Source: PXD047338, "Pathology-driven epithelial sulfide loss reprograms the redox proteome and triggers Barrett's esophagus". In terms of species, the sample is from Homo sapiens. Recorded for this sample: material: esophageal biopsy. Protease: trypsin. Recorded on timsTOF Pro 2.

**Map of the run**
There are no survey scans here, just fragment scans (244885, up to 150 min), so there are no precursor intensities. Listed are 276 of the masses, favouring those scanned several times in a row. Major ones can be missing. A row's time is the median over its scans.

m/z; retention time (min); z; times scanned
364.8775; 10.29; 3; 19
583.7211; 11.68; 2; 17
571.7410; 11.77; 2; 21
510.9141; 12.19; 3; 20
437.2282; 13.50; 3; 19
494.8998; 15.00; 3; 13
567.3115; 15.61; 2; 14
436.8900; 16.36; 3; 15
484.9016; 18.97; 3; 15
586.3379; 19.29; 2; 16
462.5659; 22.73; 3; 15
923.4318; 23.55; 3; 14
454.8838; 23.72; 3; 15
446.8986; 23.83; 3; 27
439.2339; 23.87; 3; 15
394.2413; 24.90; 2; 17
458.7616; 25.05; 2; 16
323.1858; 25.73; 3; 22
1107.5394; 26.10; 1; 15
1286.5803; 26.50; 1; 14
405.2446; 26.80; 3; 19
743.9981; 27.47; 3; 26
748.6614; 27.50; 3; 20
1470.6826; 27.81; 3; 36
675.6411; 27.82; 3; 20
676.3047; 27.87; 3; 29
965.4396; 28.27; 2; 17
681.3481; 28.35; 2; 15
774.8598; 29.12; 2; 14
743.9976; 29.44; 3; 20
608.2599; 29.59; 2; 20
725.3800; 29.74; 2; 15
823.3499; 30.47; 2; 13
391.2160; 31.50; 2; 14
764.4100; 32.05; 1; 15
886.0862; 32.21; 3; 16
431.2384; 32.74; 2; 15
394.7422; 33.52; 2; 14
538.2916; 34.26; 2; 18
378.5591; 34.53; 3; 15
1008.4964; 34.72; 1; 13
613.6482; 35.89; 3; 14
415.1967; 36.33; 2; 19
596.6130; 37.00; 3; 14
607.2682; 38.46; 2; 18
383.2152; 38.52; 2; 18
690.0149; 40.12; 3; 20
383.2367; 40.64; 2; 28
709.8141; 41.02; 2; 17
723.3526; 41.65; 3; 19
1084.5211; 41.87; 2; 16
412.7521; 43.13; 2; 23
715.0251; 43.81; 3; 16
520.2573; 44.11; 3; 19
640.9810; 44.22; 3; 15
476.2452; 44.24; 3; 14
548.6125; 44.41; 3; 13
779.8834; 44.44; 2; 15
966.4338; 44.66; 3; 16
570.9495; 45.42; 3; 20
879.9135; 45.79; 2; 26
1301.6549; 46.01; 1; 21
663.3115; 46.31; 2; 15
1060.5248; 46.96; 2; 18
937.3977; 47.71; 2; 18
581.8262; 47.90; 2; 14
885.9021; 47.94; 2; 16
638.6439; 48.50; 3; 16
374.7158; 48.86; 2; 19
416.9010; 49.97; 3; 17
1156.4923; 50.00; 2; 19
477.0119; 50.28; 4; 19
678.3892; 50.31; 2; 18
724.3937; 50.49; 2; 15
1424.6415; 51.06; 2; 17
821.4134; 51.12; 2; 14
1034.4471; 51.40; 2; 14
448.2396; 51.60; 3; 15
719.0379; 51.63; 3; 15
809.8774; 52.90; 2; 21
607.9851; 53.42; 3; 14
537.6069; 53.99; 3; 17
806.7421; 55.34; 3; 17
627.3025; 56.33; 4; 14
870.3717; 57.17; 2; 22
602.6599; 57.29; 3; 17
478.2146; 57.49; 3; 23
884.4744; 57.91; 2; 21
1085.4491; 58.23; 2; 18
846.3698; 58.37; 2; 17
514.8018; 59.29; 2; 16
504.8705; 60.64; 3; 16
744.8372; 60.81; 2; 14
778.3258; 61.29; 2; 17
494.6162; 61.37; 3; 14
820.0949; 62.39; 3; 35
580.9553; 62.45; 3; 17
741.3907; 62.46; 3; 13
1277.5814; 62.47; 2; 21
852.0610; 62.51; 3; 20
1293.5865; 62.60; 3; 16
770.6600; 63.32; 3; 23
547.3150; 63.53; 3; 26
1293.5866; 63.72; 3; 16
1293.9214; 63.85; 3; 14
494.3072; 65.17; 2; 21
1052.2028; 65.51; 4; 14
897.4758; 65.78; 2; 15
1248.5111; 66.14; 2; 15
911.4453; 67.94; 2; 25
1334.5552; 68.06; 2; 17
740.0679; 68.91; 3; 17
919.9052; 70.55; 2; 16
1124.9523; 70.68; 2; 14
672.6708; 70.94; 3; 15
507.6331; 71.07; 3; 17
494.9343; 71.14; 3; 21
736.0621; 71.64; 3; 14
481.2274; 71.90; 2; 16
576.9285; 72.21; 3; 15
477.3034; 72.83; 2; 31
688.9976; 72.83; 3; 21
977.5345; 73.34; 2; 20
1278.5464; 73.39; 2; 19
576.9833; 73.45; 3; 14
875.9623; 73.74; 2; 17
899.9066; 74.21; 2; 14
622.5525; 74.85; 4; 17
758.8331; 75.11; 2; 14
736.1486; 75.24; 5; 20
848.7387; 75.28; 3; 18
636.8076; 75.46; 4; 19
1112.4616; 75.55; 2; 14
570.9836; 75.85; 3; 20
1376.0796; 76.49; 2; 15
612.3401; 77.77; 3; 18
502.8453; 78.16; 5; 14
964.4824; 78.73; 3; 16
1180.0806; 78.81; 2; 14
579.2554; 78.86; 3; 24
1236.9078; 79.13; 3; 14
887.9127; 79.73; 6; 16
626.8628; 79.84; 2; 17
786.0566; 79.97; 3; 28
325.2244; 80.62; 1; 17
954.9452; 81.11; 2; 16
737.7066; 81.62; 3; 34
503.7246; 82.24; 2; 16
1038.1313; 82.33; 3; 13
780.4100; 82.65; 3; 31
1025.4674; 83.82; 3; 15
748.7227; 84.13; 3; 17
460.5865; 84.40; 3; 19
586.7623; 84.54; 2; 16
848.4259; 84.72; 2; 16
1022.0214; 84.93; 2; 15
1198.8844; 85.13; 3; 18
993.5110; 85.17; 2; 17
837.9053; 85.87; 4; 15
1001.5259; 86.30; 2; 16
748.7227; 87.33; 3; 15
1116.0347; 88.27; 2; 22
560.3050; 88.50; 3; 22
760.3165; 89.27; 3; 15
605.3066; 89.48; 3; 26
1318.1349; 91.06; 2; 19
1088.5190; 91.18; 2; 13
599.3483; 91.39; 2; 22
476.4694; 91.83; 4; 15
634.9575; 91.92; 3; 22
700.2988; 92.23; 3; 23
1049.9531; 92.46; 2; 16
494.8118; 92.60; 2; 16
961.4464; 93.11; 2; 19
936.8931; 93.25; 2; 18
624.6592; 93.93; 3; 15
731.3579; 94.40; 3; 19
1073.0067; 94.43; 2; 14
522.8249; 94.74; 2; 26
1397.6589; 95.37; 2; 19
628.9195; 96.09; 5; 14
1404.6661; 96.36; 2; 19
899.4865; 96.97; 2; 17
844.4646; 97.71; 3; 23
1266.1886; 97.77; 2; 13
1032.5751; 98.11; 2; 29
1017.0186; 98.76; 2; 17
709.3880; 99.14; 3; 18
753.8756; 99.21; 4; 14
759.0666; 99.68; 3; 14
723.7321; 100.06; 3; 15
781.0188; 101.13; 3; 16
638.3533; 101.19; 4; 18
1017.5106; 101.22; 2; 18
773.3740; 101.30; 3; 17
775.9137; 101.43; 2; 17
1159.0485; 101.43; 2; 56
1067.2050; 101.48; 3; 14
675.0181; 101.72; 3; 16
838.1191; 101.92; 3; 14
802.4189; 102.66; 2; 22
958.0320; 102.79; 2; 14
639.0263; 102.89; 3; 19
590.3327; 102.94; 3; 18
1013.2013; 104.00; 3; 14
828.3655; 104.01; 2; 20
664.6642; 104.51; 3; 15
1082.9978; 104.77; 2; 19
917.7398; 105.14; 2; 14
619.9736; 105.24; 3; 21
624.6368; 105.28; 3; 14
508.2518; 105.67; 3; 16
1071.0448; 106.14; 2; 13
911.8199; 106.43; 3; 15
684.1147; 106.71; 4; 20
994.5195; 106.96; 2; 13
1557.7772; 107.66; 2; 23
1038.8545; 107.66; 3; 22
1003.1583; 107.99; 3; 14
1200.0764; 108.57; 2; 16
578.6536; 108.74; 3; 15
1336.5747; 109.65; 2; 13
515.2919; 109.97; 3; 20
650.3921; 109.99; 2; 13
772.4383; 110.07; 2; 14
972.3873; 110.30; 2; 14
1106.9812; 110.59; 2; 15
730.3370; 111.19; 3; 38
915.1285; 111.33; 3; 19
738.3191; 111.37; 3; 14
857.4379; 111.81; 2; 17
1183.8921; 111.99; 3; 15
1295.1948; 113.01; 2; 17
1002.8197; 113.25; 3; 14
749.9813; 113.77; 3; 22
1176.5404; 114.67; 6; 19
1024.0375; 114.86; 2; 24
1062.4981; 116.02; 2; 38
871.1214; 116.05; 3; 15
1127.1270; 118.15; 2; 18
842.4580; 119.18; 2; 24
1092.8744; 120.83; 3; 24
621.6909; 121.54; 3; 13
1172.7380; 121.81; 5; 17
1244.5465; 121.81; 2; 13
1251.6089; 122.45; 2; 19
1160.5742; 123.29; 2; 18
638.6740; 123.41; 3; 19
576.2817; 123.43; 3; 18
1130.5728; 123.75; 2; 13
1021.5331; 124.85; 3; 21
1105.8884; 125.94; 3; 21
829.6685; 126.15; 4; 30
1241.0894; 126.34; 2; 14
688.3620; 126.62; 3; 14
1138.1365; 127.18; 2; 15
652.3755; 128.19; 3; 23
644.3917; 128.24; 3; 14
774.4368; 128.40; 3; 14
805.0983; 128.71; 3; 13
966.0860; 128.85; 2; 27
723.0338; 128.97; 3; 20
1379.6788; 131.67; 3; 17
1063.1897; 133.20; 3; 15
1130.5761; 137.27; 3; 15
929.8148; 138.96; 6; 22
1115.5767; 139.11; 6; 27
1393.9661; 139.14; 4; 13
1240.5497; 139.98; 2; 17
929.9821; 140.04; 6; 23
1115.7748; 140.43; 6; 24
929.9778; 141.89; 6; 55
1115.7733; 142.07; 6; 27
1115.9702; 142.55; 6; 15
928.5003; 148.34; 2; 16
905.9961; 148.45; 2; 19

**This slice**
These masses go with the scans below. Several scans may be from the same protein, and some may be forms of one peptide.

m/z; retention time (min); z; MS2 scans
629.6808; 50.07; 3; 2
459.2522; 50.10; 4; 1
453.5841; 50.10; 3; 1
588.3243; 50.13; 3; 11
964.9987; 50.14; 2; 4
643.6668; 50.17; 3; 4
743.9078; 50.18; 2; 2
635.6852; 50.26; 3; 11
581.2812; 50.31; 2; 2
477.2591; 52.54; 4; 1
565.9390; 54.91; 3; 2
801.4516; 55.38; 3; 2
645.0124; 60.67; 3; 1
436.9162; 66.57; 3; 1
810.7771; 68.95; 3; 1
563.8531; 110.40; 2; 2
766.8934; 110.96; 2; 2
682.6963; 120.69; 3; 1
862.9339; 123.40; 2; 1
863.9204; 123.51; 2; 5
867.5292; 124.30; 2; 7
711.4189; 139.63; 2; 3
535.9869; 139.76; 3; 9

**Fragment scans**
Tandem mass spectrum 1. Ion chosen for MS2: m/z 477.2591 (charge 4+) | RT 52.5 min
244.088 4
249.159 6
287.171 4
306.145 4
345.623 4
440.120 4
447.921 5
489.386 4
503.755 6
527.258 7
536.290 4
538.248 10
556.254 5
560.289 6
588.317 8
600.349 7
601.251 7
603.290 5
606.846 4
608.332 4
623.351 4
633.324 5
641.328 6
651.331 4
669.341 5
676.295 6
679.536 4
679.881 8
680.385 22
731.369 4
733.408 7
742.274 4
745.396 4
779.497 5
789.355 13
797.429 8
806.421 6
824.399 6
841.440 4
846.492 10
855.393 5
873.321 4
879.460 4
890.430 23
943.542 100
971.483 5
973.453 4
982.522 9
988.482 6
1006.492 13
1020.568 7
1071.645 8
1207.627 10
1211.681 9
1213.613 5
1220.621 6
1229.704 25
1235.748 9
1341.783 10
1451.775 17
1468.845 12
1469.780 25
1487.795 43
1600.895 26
Ion assignments: [(287.171, "int TGK"), (306.145, "b3"), (588.317, "y15^3"), (606.846, "y11-NH3^2"), (669.341, "int PLDETL"), (679.881, "y12^2"), (680.385, "y12^2 13C"), (733.408, "y6"), (846.492, "y7"), (943.542, "y8"), (1071.645, "y9"), (1211.681, "y11-H2O"), (1229.704, "y11"), (1469.780, "y13-NH3")]
Best hit: AAYLQETGKPLDETLKK via the M+1 peak [low, 55%]; or AAYLQ[Deamidated]ETGKPLDETLKK [very low, 30%]
A deamidated peptide is hard to tell from a heavier isotope of the unmodified one.
Protein: Annexin A1 (ANXA1, P04083)

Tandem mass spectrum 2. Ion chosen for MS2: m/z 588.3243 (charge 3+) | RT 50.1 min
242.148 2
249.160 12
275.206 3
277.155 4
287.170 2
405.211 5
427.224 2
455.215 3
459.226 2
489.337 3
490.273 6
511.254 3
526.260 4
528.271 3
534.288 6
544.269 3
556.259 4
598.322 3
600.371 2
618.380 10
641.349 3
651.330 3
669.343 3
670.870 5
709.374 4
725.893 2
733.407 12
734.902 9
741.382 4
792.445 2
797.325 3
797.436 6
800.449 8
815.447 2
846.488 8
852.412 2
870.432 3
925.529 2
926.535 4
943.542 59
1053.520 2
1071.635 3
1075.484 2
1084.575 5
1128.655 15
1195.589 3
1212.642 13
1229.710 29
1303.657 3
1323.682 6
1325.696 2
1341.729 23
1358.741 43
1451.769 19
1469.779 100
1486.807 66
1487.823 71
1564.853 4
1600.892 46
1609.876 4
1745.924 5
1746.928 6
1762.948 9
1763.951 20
Ion assignments: [(242.148, "int LQ"), (249.160, "a2"), (275.206, "y2"), (277.155, "b2"), (287.170, "int TGK"), (405.211, "b3"), (455.215, "int PLDE"), (489.337, "y4"), (556.259, "int PLDET"), (600.371, "y5-H2O"), (618.380, "y5"), (669.343, "int PLDETL"), (670.870, "y12-H2O^2"), (733.407, "y6"), (734.902, "y13-H2O^2"), (800.449, "y14^2"), (846.488, "y7"), (925.529, "y8-H2O"), (943.542, "y8"), (1071.635, "y9"), (1128.655, "y10"), (1229.710, "y11"), (1341.729, "y12-NH3"), (1358.741, "y12"), (1469.779, "y13-NH3"), (1486.807, "y13"), (1487.823, "y13 13C"), (1762.948, "precursor")]
Best hit: YLQETGKPLDETLKK [high, 99%]
Protein: Annexin A1 (ANXA1, P04083)

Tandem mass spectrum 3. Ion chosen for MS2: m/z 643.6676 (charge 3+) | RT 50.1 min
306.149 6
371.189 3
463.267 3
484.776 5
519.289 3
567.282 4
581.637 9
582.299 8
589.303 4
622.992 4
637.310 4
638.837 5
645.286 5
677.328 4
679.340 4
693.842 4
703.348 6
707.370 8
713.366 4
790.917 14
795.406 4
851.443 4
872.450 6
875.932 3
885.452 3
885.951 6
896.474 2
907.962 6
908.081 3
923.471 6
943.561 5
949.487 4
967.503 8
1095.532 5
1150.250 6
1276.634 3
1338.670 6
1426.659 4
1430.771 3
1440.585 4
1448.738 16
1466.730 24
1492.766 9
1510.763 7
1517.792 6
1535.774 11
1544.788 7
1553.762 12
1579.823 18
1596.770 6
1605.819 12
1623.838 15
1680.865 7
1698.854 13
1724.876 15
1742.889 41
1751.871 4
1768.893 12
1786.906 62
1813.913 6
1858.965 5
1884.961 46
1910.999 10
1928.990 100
Ion assignments: none made
Best hit: not identified

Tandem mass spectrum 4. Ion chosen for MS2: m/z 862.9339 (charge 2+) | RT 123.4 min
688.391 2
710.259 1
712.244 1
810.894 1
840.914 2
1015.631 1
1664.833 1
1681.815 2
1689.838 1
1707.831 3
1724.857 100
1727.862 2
Ion assignments: [(688.391, "y6"), (710.259, "b7"), (1015.631, "y9"), (1724.857, "precursor")]
Best hit: GLGTDEDTLIEILASR + a sodium ion in place of a proton (+21.982 Da) (site open) [low, 40%]; or other [low, 60%]
Protein: Annexin A1 (ANXA1, P04083), if the peptide is right

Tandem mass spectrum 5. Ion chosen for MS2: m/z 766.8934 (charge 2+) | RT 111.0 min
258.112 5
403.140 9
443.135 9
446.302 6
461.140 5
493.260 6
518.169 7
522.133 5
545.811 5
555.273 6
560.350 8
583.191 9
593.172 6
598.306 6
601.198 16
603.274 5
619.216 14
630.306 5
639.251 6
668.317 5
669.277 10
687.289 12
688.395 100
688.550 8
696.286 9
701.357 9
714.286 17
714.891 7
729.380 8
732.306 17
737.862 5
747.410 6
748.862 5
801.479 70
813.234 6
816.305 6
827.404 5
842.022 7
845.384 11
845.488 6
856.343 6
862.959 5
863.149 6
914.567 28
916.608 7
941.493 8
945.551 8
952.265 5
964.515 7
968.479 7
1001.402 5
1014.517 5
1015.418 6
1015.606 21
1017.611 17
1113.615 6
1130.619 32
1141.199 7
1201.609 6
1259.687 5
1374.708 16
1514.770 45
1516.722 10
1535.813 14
Ion assignments: [(403.140, "b4"), (518.169, "b5"), (601.198, "b6-H2O"), (619.216, "b6"), (688.395, "y6"), (714.286, "b7-H2O"), (729.380, "y13-H2O^2"), (732.306, "b7"), (801.479, "y7"), (845.384, "b8"), (914.567, "y8"), (1015.606, "y9"), (1113.615, "y10-NH3"), (1130.619, "y10"), (1259.687, "y11"), (1374.708, "y12")]
Best hit: GTDEDTLIEILASR [high, 99%]
Protein: Annexin A1 (ANXA1, P04083)

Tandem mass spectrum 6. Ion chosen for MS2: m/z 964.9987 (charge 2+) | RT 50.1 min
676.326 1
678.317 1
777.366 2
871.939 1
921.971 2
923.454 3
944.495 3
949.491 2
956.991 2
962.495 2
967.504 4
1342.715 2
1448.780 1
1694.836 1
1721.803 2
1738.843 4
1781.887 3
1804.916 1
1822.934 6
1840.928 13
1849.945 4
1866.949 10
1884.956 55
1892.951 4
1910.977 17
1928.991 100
Ion assignments: [(676.326, "b6"), (777.366, "b7"), (944.495, "b9-H2O"), (949.491, "y8-H2O"), (962.495, "b9"), (967.504, "y8"), (1840.928, "y16-NH3"), (1928.991, "precursor")]
Best hit: AAYLQETGKPLDETLKK plus an aluminium ion in place of three protons (+23.958 Da), site not determined [low, 40%]; or other [low, 60%]
Protein: Annexin A1 (ANXA1, P04083), if the peptide is right

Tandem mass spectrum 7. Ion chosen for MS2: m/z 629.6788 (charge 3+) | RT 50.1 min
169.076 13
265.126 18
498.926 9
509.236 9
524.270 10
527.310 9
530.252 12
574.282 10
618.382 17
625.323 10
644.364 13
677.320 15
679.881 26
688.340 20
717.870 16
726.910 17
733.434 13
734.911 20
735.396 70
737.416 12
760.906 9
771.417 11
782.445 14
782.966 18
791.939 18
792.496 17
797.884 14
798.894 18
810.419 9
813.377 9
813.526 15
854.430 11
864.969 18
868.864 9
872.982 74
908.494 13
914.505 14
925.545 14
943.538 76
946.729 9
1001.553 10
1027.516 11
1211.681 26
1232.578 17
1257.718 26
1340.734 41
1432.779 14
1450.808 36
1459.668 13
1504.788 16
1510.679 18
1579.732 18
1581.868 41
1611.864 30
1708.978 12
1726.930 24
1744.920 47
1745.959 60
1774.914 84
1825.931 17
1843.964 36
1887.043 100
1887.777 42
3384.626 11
Ion assignments: [(527.310, "y9-H2O^2"), (530.252, "b5-NH3"), (618.382, "y5"), (734.911, "y13^2"), (782.445, "y14-H2O^2"), (872.982, "y15^2"), (908.494, "y16^2"), (925.545, "y8-H2O"), (943.538, "y8"), (1211.681, "y11"), (1340.734, "y12"), (1450.808, "y13-H2O"), (1581.868, "y14"), (1726.930, "y15-H2O"), (1744.920, "y15")]
Best hit: AAYLQET[Dehydrated]GKPLDETLKK [medium, 65%]; or AAYLQETGKPLD[Dehydrated]ETLKK [very low, 15%]; or AAYLQE[Dehydrated]TGKPLDETLKK [very low, 5%]; or other [very low, 15%]
The doubt is over which residue is modified.
Protein: Annexin A1 (ANXA1, P04083)

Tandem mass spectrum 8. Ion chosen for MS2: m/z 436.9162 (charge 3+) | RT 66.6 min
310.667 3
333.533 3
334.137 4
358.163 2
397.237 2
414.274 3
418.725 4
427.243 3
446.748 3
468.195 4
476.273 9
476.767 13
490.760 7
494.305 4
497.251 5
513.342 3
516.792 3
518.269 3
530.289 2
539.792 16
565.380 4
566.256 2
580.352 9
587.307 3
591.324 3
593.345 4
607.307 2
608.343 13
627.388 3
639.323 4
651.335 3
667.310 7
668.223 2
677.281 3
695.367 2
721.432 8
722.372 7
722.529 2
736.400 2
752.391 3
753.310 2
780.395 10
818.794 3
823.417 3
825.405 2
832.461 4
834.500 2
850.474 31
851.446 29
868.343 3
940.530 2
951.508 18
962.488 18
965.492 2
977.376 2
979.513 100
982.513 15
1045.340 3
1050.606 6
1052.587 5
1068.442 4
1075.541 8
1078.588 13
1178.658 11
Ion assignments: [(397.237, "b4-NH3"), (414.274, "b4"), (539.792, "b10^2"), (580.352, "a6"), (591.324, "b6-NH3"), (608.343, "b6"), (721.432, "b7"), (832.461, "b8-H2O"), (850.474, "b8"), (962.488, "b9-NH3"), (979.513, "b9"), (1078.588, "b10")]
Best hit: KALTGHLEEVVL [fairly high, 85%]; or other [very low, 15%]
Protein: Annexin A1 (ANXA1, P04083)

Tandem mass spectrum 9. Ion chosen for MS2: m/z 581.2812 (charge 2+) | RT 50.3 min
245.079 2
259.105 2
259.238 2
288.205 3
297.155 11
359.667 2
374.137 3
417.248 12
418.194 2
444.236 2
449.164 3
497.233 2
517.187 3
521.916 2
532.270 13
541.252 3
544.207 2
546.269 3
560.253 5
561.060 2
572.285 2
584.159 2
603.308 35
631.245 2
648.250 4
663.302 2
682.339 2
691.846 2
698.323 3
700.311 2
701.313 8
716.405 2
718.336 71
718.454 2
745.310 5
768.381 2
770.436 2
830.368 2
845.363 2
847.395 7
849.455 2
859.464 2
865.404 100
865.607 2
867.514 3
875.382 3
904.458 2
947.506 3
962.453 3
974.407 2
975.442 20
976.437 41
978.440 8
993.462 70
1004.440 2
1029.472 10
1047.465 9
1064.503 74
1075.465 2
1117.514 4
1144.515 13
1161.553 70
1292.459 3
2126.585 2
Ion assignments: [(288.205, "y2"), (297.155, "b3"), (359.667, "y6^2"), (417.248, "y3"), (449.164, "int FDAD"), (497.233, "y8^2"), (532.270, "y4"), (603.308, "y5"), (701.313, "y6-NH3"), (718.336, "y6"), (745.310, "b7"), (847.395, "y7-H2O"), (865.404, "y7"), (975.442, "y8-H2O"), (976.437, "y8-NH3"), (993.462, "y8"), (1047.465, "y9-NH3"), (1064.503, "y9"), (1161.553, "precursor")]
Best hit: PAQFDADELR [high, 99%]
Protein: Annexin A1 (ANXA1, P04083)

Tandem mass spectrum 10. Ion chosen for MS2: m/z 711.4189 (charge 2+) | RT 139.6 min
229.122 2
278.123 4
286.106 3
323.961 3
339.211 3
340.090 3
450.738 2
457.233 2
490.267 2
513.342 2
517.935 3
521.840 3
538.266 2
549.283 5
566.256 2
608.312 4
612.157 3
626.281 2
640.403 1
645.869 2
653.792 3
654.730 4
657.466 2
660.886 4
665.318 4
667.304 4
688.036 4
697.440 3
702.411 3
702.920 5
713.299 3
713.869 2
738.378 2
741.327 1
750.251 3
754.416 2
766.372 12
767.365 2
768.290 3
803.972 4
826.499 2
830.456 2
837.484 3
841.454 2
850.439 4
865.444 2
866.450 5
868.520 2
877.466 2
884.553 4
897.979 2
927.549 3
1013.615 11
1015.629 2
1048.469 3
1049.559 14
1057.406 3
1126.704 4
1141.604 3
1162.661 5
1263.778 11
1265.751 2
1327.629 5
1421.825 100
Ion assignments: [(278.123, "b3-H2O"), (538.266, "b5"), (660.886, "y12^2"), (667.304, "b6"), (702.411, "precursor-H2O^2"), (702.920, "precursor-NH3^2"), (738.378, "a7"), (766.372, "b7"), (865.444, "b8"), (1013.615, "y9"), (1049.559, "b10"), (1126.704, "y10"), (1162.661, "b11"), (1263.778, "y11")]
Best hit: TGHLEEVVLALLK [high, 99%]
Protein: Annexin A1 (ANXA1, P04083)

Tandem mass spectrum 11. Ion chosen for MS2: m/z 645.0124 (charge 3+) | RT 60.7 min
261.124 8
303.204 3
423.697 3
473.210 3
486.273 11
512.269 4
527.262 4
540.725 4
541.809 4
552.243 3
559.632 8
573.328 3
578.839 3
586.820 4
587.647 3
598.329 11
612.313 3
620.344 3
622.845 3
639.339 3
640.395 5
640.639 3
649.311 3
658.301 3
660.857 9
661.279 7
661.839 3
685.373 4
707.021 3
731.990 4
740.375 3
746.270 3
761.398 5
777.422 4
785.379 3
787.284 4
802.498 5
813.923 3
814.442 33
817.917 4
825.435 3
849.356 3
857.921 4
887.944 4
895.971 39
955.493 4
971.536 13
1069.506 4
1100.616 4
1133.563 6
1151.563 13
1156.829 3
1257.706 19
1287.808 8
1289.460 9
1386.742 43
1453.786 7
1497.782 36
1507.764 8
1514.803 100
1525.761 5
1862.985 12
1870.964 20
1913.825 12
Ion assignments: [(303.204, "y2"), (486.273, "y8^2"), (541.809, "y9-NH3^2"), (578.839, "y10^2"), (586.820, "b11^2"), (620.344, "y11-H2O^2"), (639.339, "precursor-NH3^3"), (685.373, "y12-NH3^2"), (761.398, "y6"), (814.442, "y14^2"), (895.971, "y15^2"), (971.536, "y8"), (1257.706, "y11"), (1386.742, "y12"), (1497.782, "y13-NH3"), (1514.803, "y13")]
Best hit: AAYLQETGKPLDETLK[Formyl]K [medium, 80%]; or AAYLQETGKPLDETLKK[Formyl] [very low, 10%]
The doubt is over which residue is modified.
Protein: Annexin A1 (ANXA1, P04083)

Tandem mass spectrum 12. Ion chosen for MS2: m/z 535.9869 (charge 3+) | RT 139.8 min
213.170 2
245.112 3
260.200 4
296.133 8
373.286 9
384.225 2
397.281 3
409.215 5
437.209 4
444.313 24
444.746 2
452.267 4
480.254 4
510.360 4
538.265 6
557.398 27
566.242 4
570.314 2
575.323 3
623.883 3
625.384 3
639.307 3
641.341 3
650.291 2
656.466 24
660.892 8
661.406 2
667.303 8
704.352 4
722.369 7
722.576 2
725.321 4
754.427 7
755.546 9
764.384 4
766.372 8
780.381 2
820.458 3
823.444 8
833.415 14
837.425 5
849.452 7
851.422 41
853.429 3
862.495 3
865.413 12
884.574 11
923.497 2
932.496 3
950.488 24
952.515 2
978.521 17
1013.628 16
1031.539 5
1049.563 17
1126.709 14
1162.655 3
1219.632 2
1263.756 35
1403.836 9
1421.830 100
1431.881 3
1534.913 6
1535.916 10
Against scan 10, the neutral mass is about 184.12 Da heavier. Recurring here: that scan's y9, y10, y11 and y12^2. Shifted by that mass: that scan's b5 to 722.369 (b7 here), b6 to 851.422 (b8 here), b7 to 950.488 (b9 here), b8 to 1049.563 (b10 here).
Ion assignments: [(260.200, "y2"), (296.133, "int TGH"), (373.286, "y3"), (397.281, "int VLAL"), (409.215, "int LTGH"), (437.209, "int GHLE"), (444.313, "y4"), (480.254, "b5"), (557.398, "y5"), (575.323, "b6-H2O"), (623.883, "y11-NH3^2"), (656.466, "y6"), (660.892, "y12^2"), (722.369, "b7"), (755.546, "y7"), (833.415, "b8-H2O"), (851.422, "b8"), (884.574, "y8"), (932.496, "b9-H2O"), (950.488, "b9"), (1013.628, "y9"), (1031.539, "b10-H2O"), (1049.563, "b10"), (1126.709, "y10"), (1162.655, "b11"), (1263.756, "y11"), (1403.836, "y13-H2O"), (1421.830, "y13"), (1534.913, "y14"), (1535.916, "y14 13C")]
Best hit: ALTGHLEEVVLALLK [high, 99%]
Protein: Annexin A1 (ANXA1, P04083)

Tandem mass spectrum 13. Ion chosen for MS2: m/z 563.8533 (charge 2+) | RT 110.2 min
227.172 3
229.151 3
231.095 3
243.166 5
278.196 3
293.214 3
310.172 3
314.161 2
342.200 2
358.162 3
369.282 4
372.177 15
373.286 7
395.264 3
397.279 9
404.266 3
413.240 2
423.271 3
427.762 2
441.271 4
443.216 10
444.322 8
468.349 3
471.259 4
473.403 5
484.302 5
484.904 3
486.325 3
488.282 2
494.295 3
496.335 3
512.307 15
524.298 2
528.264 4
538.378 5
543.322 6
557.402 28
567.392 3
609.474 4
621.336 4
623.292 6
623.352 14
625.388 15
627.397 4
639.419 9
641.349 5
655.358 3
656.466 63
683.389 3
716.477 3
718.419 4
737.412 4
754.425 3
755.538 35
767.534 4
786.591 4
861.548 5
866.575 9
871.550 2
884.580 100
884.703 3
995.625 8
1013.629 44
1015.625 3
Compared with scan 10, the neutral mass is about 295.13 Da lighter. Recurring here: scan 10's y9. Moved by the same mass: scan 10's b6 to 372.177 (b3 here), b10 to 754.425 (b7 here).
Ion assignments: [(243.166, "y2-NH3"), (358.162, "int EEV"), (372.177, "b3"), (373.286, "y3"), (397.279, "int VLAL"), (441.271, "int EVVL"), (444.322, "y4"), (557.402, "y5"), (656.466, "y6"), (683.389, "b6"), (754.425, "b7"), (755.538, "y7"), (866.575, "y8-H2O"), (884.580, "y8"), (995.625, "y9-H2O"), (1013.629, "y9")]
Best hit: LEEVVLALLK [high, 99%]
Protein: Annexin A1 (ANXA1, P04083)

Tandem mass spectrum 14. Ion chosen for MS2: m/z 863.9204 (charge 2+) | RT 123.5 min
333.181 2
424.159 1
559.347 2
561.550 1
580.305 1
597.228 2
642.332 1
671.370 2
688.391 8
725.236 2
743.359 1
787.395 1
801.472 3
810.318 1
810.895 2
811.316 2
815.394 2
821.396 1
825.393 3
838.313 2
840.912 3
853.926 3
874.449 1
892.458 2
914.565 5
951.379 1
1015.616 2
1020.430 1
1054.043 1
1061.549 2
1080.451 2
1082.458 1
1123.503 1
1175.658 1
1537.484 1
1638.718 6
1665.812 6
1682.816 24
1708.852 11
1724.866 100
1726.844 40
Ion assignments: [(333.181, "y3"), (559.347, "y5"), (671.370, "y6-NH3"), (688.391, "y6"), (801.472, "y7"), (914.565, "y8"), (1015.616, "y9")]
Best hit: GLGTDEDTLIEILASR with an aluminium ion in place of three protons (+23.958 Da); the site is not settled [low, 40%]; or other [low, 60%]
Protein: Annexin A1 (ANXA1, P04083), if the peptide is right

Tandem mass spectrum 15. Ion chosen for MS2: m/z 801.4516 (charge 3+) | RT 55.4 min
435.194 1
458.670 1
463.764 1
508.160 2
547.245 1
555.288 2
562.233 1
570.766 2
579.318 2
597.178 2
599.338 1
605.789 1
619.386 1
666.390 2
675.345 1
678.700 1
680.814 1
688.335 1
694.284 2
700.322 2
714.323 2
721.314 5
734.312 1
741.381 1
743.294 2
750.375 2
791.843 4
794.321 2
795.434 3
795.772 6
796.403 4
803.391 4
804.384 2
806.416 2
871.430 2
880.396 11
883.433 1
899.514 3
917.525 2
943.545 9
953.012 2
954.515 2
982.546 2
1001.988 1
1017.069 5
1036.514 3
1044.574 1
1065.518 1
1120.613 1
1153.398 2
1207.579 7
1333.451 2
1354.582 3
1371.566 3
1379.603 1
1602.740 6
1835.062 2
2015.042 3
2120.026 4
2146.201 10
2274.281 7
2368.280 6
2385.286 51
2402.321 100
Ion assignments: [(463.764, "y8-NH3^2"), (795.434, "precursor-H2O^3"), (795.772, "precursor-NH3^3"), (899.514, "b8-NH3"), (943.545, "y8"), (953.012, "y17^2"), (1017.069, "y18^2"), (1044.574, "b9"), (2015.042, "b18"), (2146.201, "y19"), (2274.281, "y20"), (2402.321, "precursor")]
Best hit: QQIKAAYLQETGKPLDETLKK [fairly high, 90%]
Protein: Annexin A1 (ANXA1, P04083)

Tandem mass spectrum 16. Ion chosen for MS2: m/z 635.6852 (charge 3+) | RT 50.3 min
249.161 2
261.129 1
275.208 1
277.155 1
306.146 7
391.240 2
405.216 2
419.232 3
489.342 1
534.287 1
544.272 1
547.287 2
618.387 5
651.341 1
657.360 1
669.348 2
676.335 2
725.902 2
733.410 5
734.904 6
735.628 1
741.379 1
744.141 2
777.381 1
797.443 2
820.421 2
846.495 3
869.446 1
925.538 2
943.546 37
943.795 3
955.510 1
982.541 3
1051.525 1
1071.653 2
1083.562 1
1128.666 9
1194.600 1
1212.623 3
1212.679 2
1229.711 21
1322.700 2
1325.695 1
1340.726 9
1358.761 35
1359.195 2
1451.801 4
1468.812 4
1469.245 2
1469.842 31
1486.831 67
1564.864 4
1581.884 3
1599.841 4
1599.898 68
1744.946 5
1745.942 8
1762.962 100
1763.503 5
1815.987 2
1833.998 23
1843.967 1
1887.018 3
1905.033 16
Against scan 2, this peptide measures about 142.08 Da heavier. Recurring here: scan 2's y6, y7, y8, y9, y10, y11, y12 and y13. Moved by the same mass: that scan's b2 to 419.232 (b4 here), b3 to 547.287 (b5 here).
Ion assignments: [(249.161, "int YL-CO"), (275.208, "y2"), (277.155, "int YL"), (306.146, "b3"), (405.216, "int YLQ"), (419.232, "b4"), (489.342, "y4"), (547.287, "b5"), (618.387, "y5"), (669.348, "int PLDETL"), (676.335, "b6"), (733.410, "y6"), (734.904, "y13-H2O^2"), (777.381, "b7"), (846.495, "y7"), (925.538, "y8-H2O"), (943.546, "y8"), (1071.653, "y9"), (1128.666, "y10"), (1212.679, "y11-NH3"), (1229.711, "y11"), (1340.726, "y12-H2O"), (1358.761, "y12"), (1468.812, "y13-H2O"), (1486.831, "y13"), (1581.884, "y14-H2O"), (1599.898, "y14"), (1744.946, "y15-H2O"), (1745.942, "y15-NH3"), (1762.962, "y15"), (1815.987, "y16-H2O"), (1833.998, "y16"), (1905.033, "precursor")]
Best hit: AAYLQETGKPLDETLKK [high, 99%]
Protein: Annexin A1 (ANXA1, P04083)

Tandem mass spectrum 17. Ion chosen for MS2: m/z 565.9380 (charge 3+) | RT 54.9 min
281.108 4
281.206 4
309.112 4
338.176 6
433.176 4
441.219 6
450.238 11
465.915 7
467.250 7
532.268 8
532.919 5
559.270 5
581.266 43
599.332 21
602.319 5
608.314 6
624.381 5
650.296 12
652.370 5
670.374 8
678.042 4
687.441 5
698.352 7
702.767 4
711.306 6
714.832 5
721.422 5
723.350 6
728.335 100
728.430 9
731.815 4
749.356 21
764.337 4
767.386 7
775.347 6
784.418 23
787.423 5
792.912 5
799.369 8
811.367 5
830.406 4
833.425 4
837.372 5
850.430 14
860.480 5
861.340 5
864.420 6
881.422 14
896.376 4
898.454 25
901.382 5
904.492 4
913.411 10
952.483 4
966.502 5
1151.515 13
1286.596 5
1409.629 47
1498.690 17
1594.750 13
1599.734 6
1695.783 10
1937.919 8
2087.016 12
Ion assignments: [(608.314, "y5"), (749.356, "y13^2"), (775.347, "b14^2"), (833.425, "y7-NH3"), (850.430, "y7"), (1151.515, "y10"), (1409.629, "y12-NH3"), (1594.750, "y14"), (1695.783, "precursor")]
Best hit: TPAQFDADELRAAM[Dioxidation]K [very low, 35%]; or other [medium, 65%]
Protein: Annexin A1 (ANXA1, P04083), if the peptide is right

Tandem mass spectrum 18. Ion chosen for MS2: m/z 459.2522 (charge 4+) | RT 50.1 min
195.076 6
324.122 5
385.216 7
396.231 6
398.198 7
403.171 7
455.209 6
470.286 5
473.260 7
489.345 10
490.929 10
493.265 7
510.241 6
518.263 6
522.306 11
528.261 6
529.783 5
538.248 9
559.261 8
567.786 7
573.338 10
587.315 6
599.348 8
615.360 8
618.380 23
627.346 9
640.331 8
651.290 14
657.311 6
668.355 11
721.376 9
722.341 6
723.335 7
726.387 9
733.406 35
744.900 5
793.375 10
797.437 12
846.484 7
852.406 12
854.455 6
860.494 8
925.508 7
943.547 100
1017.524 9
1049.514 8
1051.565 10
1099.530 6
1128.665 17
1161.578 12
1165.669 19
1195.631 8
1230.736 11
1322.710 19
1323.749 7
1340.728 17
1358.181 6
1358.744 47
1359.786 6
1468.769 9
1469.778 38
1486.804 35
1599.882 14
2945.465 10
Against scan 2, the neutral mass is about 71.03 Da heavier. The peaks in common include scan 2's y4, y5, y6, y7, y8, y10, y12 and y13.
Ion assignments: [(455.209, "int PLDE"), (489.345, "y4"), (615.360, "y11^2"), (618.380, "y5"), (733.406, "y6"), (846.484, "y7"), (943.547, "y8"), (1128.665, "y10"), (1340.728, "y12-H2O"), (1358.744, "y12"), (1469.778, "y13-NH3"), (1486.804, "y13"), (1599.882, "y14")]
Best hit: AYLQETGKPLDETLKK [high, 99%]
Protein: Annexin A1 (ANXA1, P04083)

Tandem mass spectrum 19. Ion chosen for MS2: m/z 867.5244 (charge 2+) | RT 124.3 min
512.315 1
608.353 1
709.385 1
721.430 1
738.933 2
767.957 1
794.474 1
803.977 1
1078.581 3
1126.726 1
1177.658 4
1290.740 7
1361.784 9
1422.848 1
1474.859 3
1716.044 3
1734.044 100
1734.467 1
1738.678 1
Compared with scan 12, this peptide measures about 128.10 Da heavier. Recurring here: scan 12's y10. Shifted by that mass: scan 12's b5 to 608.353 (b6 here), b9 to 1078.581 (b10 here), b10 to 1177.658 (b11 here), b11 to 1290.740 (b12 here).
Ion assignments: [(608.353, "b6"), (721.430, "b7"), (767.957, "y14^2"), (794.474, "b15^2"), (1078.581, "b10"), (1126.726, "y10"), (1177.658, "b11"), (1290.740, "b12"), (1361.784, "b13"), (1474.859, "b14"), (1734.044, "precursor")]
Best hit: KALTGHLEEVVLALLK [high, 99%]
Protein: Annexin A1 (ANXA1, P04083)

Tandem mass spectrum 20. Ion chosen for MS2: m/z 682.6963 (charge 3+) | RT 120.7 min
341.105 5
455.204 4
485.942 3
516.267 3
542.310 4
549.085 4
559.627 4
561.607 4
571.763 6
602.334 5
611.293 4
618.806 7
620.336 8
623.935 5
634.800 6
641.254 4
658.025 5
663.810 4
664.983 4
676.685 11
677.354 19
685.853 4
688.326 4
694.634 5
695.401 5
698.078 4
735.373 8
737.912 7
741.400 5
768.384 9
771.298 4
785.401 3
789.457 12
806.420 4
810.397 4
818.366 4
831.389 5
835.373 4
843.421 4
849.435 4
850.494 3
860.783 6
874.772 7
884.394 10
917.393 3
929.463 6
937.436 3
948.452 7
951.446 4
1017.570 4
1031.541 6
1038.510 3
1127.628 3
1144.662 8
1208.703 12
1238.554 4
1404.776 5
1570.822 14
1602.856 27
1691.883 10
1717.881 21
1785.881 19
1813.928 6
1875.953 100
Ion assignments: [(676.685, "precursor-H2O^3"), (789.457, "y7"), (884.394, "b9-H2O"), (1127.628, "y10-NH3"), (1144.662, "y10"), (1602.856, "y14"), (1717.881, "y15"), (1875.953, "y17")]
Best hit: GLGTDEDTLIEILASRTNK [fairly high, 90%]
Protein: Annexin A1 (ANXA1, P04083)

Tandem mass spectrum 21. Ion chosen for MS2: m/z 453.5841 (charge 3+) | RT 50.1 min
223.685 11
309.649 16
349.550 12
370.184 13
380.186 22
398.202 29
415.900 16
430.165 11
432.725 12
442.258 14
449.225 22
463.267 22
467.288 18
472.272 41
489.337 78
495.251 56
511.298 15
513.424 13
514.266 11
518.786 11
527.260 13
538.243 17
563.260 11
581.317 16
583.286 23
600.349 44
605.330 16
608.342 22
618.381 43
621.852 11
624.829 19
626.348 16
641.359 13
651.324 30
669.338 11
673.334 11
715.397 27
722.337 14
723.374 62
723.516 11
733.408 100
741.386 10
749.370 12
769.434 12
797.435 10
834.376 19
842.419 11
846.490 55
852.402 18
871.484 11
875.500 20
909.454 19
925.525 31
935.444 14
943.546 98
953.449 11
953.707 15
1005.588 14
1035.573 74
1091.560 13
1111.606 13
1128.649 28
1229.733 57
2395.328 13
Compared with scan 2, this peptide measures about 404.22 Da lighter. Recurring here: that scan's y4, y5, y6, y7, y8 and y10.
Ion assignments: [(398.202, "b4-H2O"), (463.267, "y8-H2O^2"), (472.272, "y8^2"), (489.337, "y4"), (495.251, "b5-H2O"), (608.342, "b6-H2O"), (618.381, "y5"), (626.348, "b6"), (715.397, "y6-H2O"), (723.374, "b7-H2O"), (733.408, "y6"), (741.386, "b7"), (846.490, "y7"), (852.402, "b8-H2O"), (925.525, "y8-H2O"), (943.546, "y8"), (953.449, "b9-H2O"), (1128.649, "y10")]
Best hit: ETGKPLDETLKK [high, 99%]
Protein: Annexin A1 (ANXA1, P04083)

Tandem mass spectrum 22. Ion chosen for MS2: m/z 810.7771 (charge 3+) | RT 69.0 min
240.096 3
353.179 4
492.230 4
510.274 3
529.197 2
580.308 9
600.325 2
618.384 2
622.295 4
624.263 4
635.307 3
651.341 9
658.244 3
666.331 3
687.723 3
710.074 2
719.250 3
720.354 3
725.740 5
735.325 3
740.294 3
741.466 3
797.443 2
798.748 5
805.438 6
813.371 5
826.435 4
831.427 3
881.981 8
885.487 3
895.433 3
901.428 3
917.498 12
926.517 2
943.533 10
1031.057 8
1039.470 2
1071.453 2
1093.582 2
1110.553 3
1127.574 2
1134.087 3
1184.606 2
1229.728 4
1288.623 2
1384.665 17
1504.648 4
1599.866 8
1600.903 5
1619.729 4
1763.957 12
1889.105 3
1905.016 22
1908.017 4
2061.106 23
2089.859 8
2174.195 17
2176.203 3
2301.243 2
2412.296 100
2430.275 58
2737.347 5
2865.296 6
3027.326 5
Ion assignments: [(240.096, "b2-NH3"), (353.179, "b3-NH3"), (580.308, "b5-NH3"), (618.384, "y5"), (651.341, "b6-NH3"), (831.427, "b7"), (881.981, "y15^2"), (917.498, "y16^2"), (926.517, "b8-H2O"), (943.533, "y8"), (1031.057, "y18^2"), (1134.087, "b20-NH3^2"), (1184.606, "b10-NH3"), (1229.728, "y11"), (1599.866, "y14"), (1905.016, "y17"), (2061.106, "y18"), (2174.195, "y19")]
Best hit: QQIK[Formyl]AAYLQETGKPLDETLKK [low, 40%]; or other [low, 60%]
Protein: Annexin A1 (ANXA1, P04083), if the peptide is right

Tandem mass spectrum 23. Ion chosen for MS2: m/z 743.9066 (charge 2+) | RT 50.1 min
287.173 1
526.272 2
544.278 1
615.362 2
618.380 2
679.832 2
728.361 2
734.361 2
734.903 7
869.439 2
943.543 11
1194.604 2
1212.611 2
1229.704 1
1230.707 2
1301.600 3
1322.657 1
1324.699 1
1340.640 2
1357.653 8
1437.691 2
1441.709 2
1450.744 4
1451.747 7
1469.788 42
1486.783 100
Relative to scan 21, the neutral mass is about 128.07 Da heavier. Shared peaks include that scan's y5 and y8. Moved by the same mass: that scan's b7 to 869.439 (b8 here).
Ion assignments: [(526.272, "b5-H2O"), (544.278, "b5"), (615.362, "y11^2"), (618.380, "y5"), (734.903, "precursor-H2O^2"), (869.439, "b8"), (943.543, "y8"), (1194.604, "b11-H2O"), (1212.611, "b11"), (1229.704, "y11")]
Best hit: QETGKPLDETLKK [fairly high, 90%]
Protein: Annexin A1 (ANXA1, P04083)

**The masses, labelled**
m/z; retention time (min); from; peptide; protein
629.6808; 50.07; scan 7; AAYLQET[Dehydrated]GKPLDETLKK (site uncertain); ANXA1
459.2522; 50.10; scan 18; AYLQETGKPLDETLKK; ANXA1
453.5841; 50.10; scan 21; ETGKPLDETLKK; ANXA1
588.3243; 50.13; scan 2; YLQETGKPLDETLKK; ANXA1
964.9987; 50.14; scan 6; AAYLQETGKPLDETLKK, carrying an aluminium ion in place of three protons (+23.958 Da) at an undetermined site (only a guess); ANXA1, if the peptide is right
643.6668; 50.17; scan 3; unknown; -
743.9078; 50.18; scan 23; QETGKPLDETLKK; ANXA1
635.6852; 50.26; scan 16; AAYLQETGKPLDETLKK; ANXA1
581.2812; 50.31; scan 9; PAQFDADELR; ANXA1
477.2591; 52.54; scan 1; AAYLQETGKPLDETLKK via the M+1 peak (uncertain); ANXA1
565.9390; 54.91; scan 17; TPAQFDADELRAAM[Dioxidation]K (only a guess); ANXA1, if the peptide is right
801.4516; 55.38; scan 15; QQIKAAYLQETGKPLDETLKK; ANXA1
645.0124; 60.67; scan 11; AAYLQETGKPLDETLK[Formyl]K (site uncertain); ANXA1
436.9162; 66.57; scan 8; KALTGHLEEVVL; ANXA1
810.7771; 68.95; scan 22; QQIK[Formyl]AAYLQETGKPLDETLKK (only a guess); ANXA1, if the peptide is right
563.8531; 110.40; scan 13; LEEVVLALLK; ANXA1
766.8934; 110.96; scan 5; GTDEDTLIEILASR; ANXA1
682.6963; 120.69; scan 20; GLGTDEDTLIEILASRTNK; ANXA1
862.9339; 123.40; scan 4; GLGTDEDTLIEILASR with a sodium ion in place of a proton (+21.982 Da); the site is not settled (only a guess); ANXA1, if the peptide is right
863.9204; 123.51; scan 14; GLGTDEDTLIEILASR and an aluminium ion in place of three protons (+23.958 Da), position not fixed by the fragments (only a guess); ANXA1, if the peptide is right
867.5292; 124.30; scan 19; KALTGHLEEVVLALLK; ANXA1
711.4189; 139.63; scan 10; TGHLEEVVLALLK; ANXA1
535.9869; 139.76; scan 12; ALTGHLEEVVLALLK; ANXA1

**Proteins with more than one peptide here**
- Scans 1, 2, 5, 7, 8, 9, 10, 11, 12, 13, 15, 16, 18, 19, 20, 21 and 23: 14 peptides of Annexin A1 (ANXA1, P04083). These scans cover residues 78-113, 115-124 and 129-147 of its 346 residues. Scans 4, 6, 14, 17 and 22 may belong here too.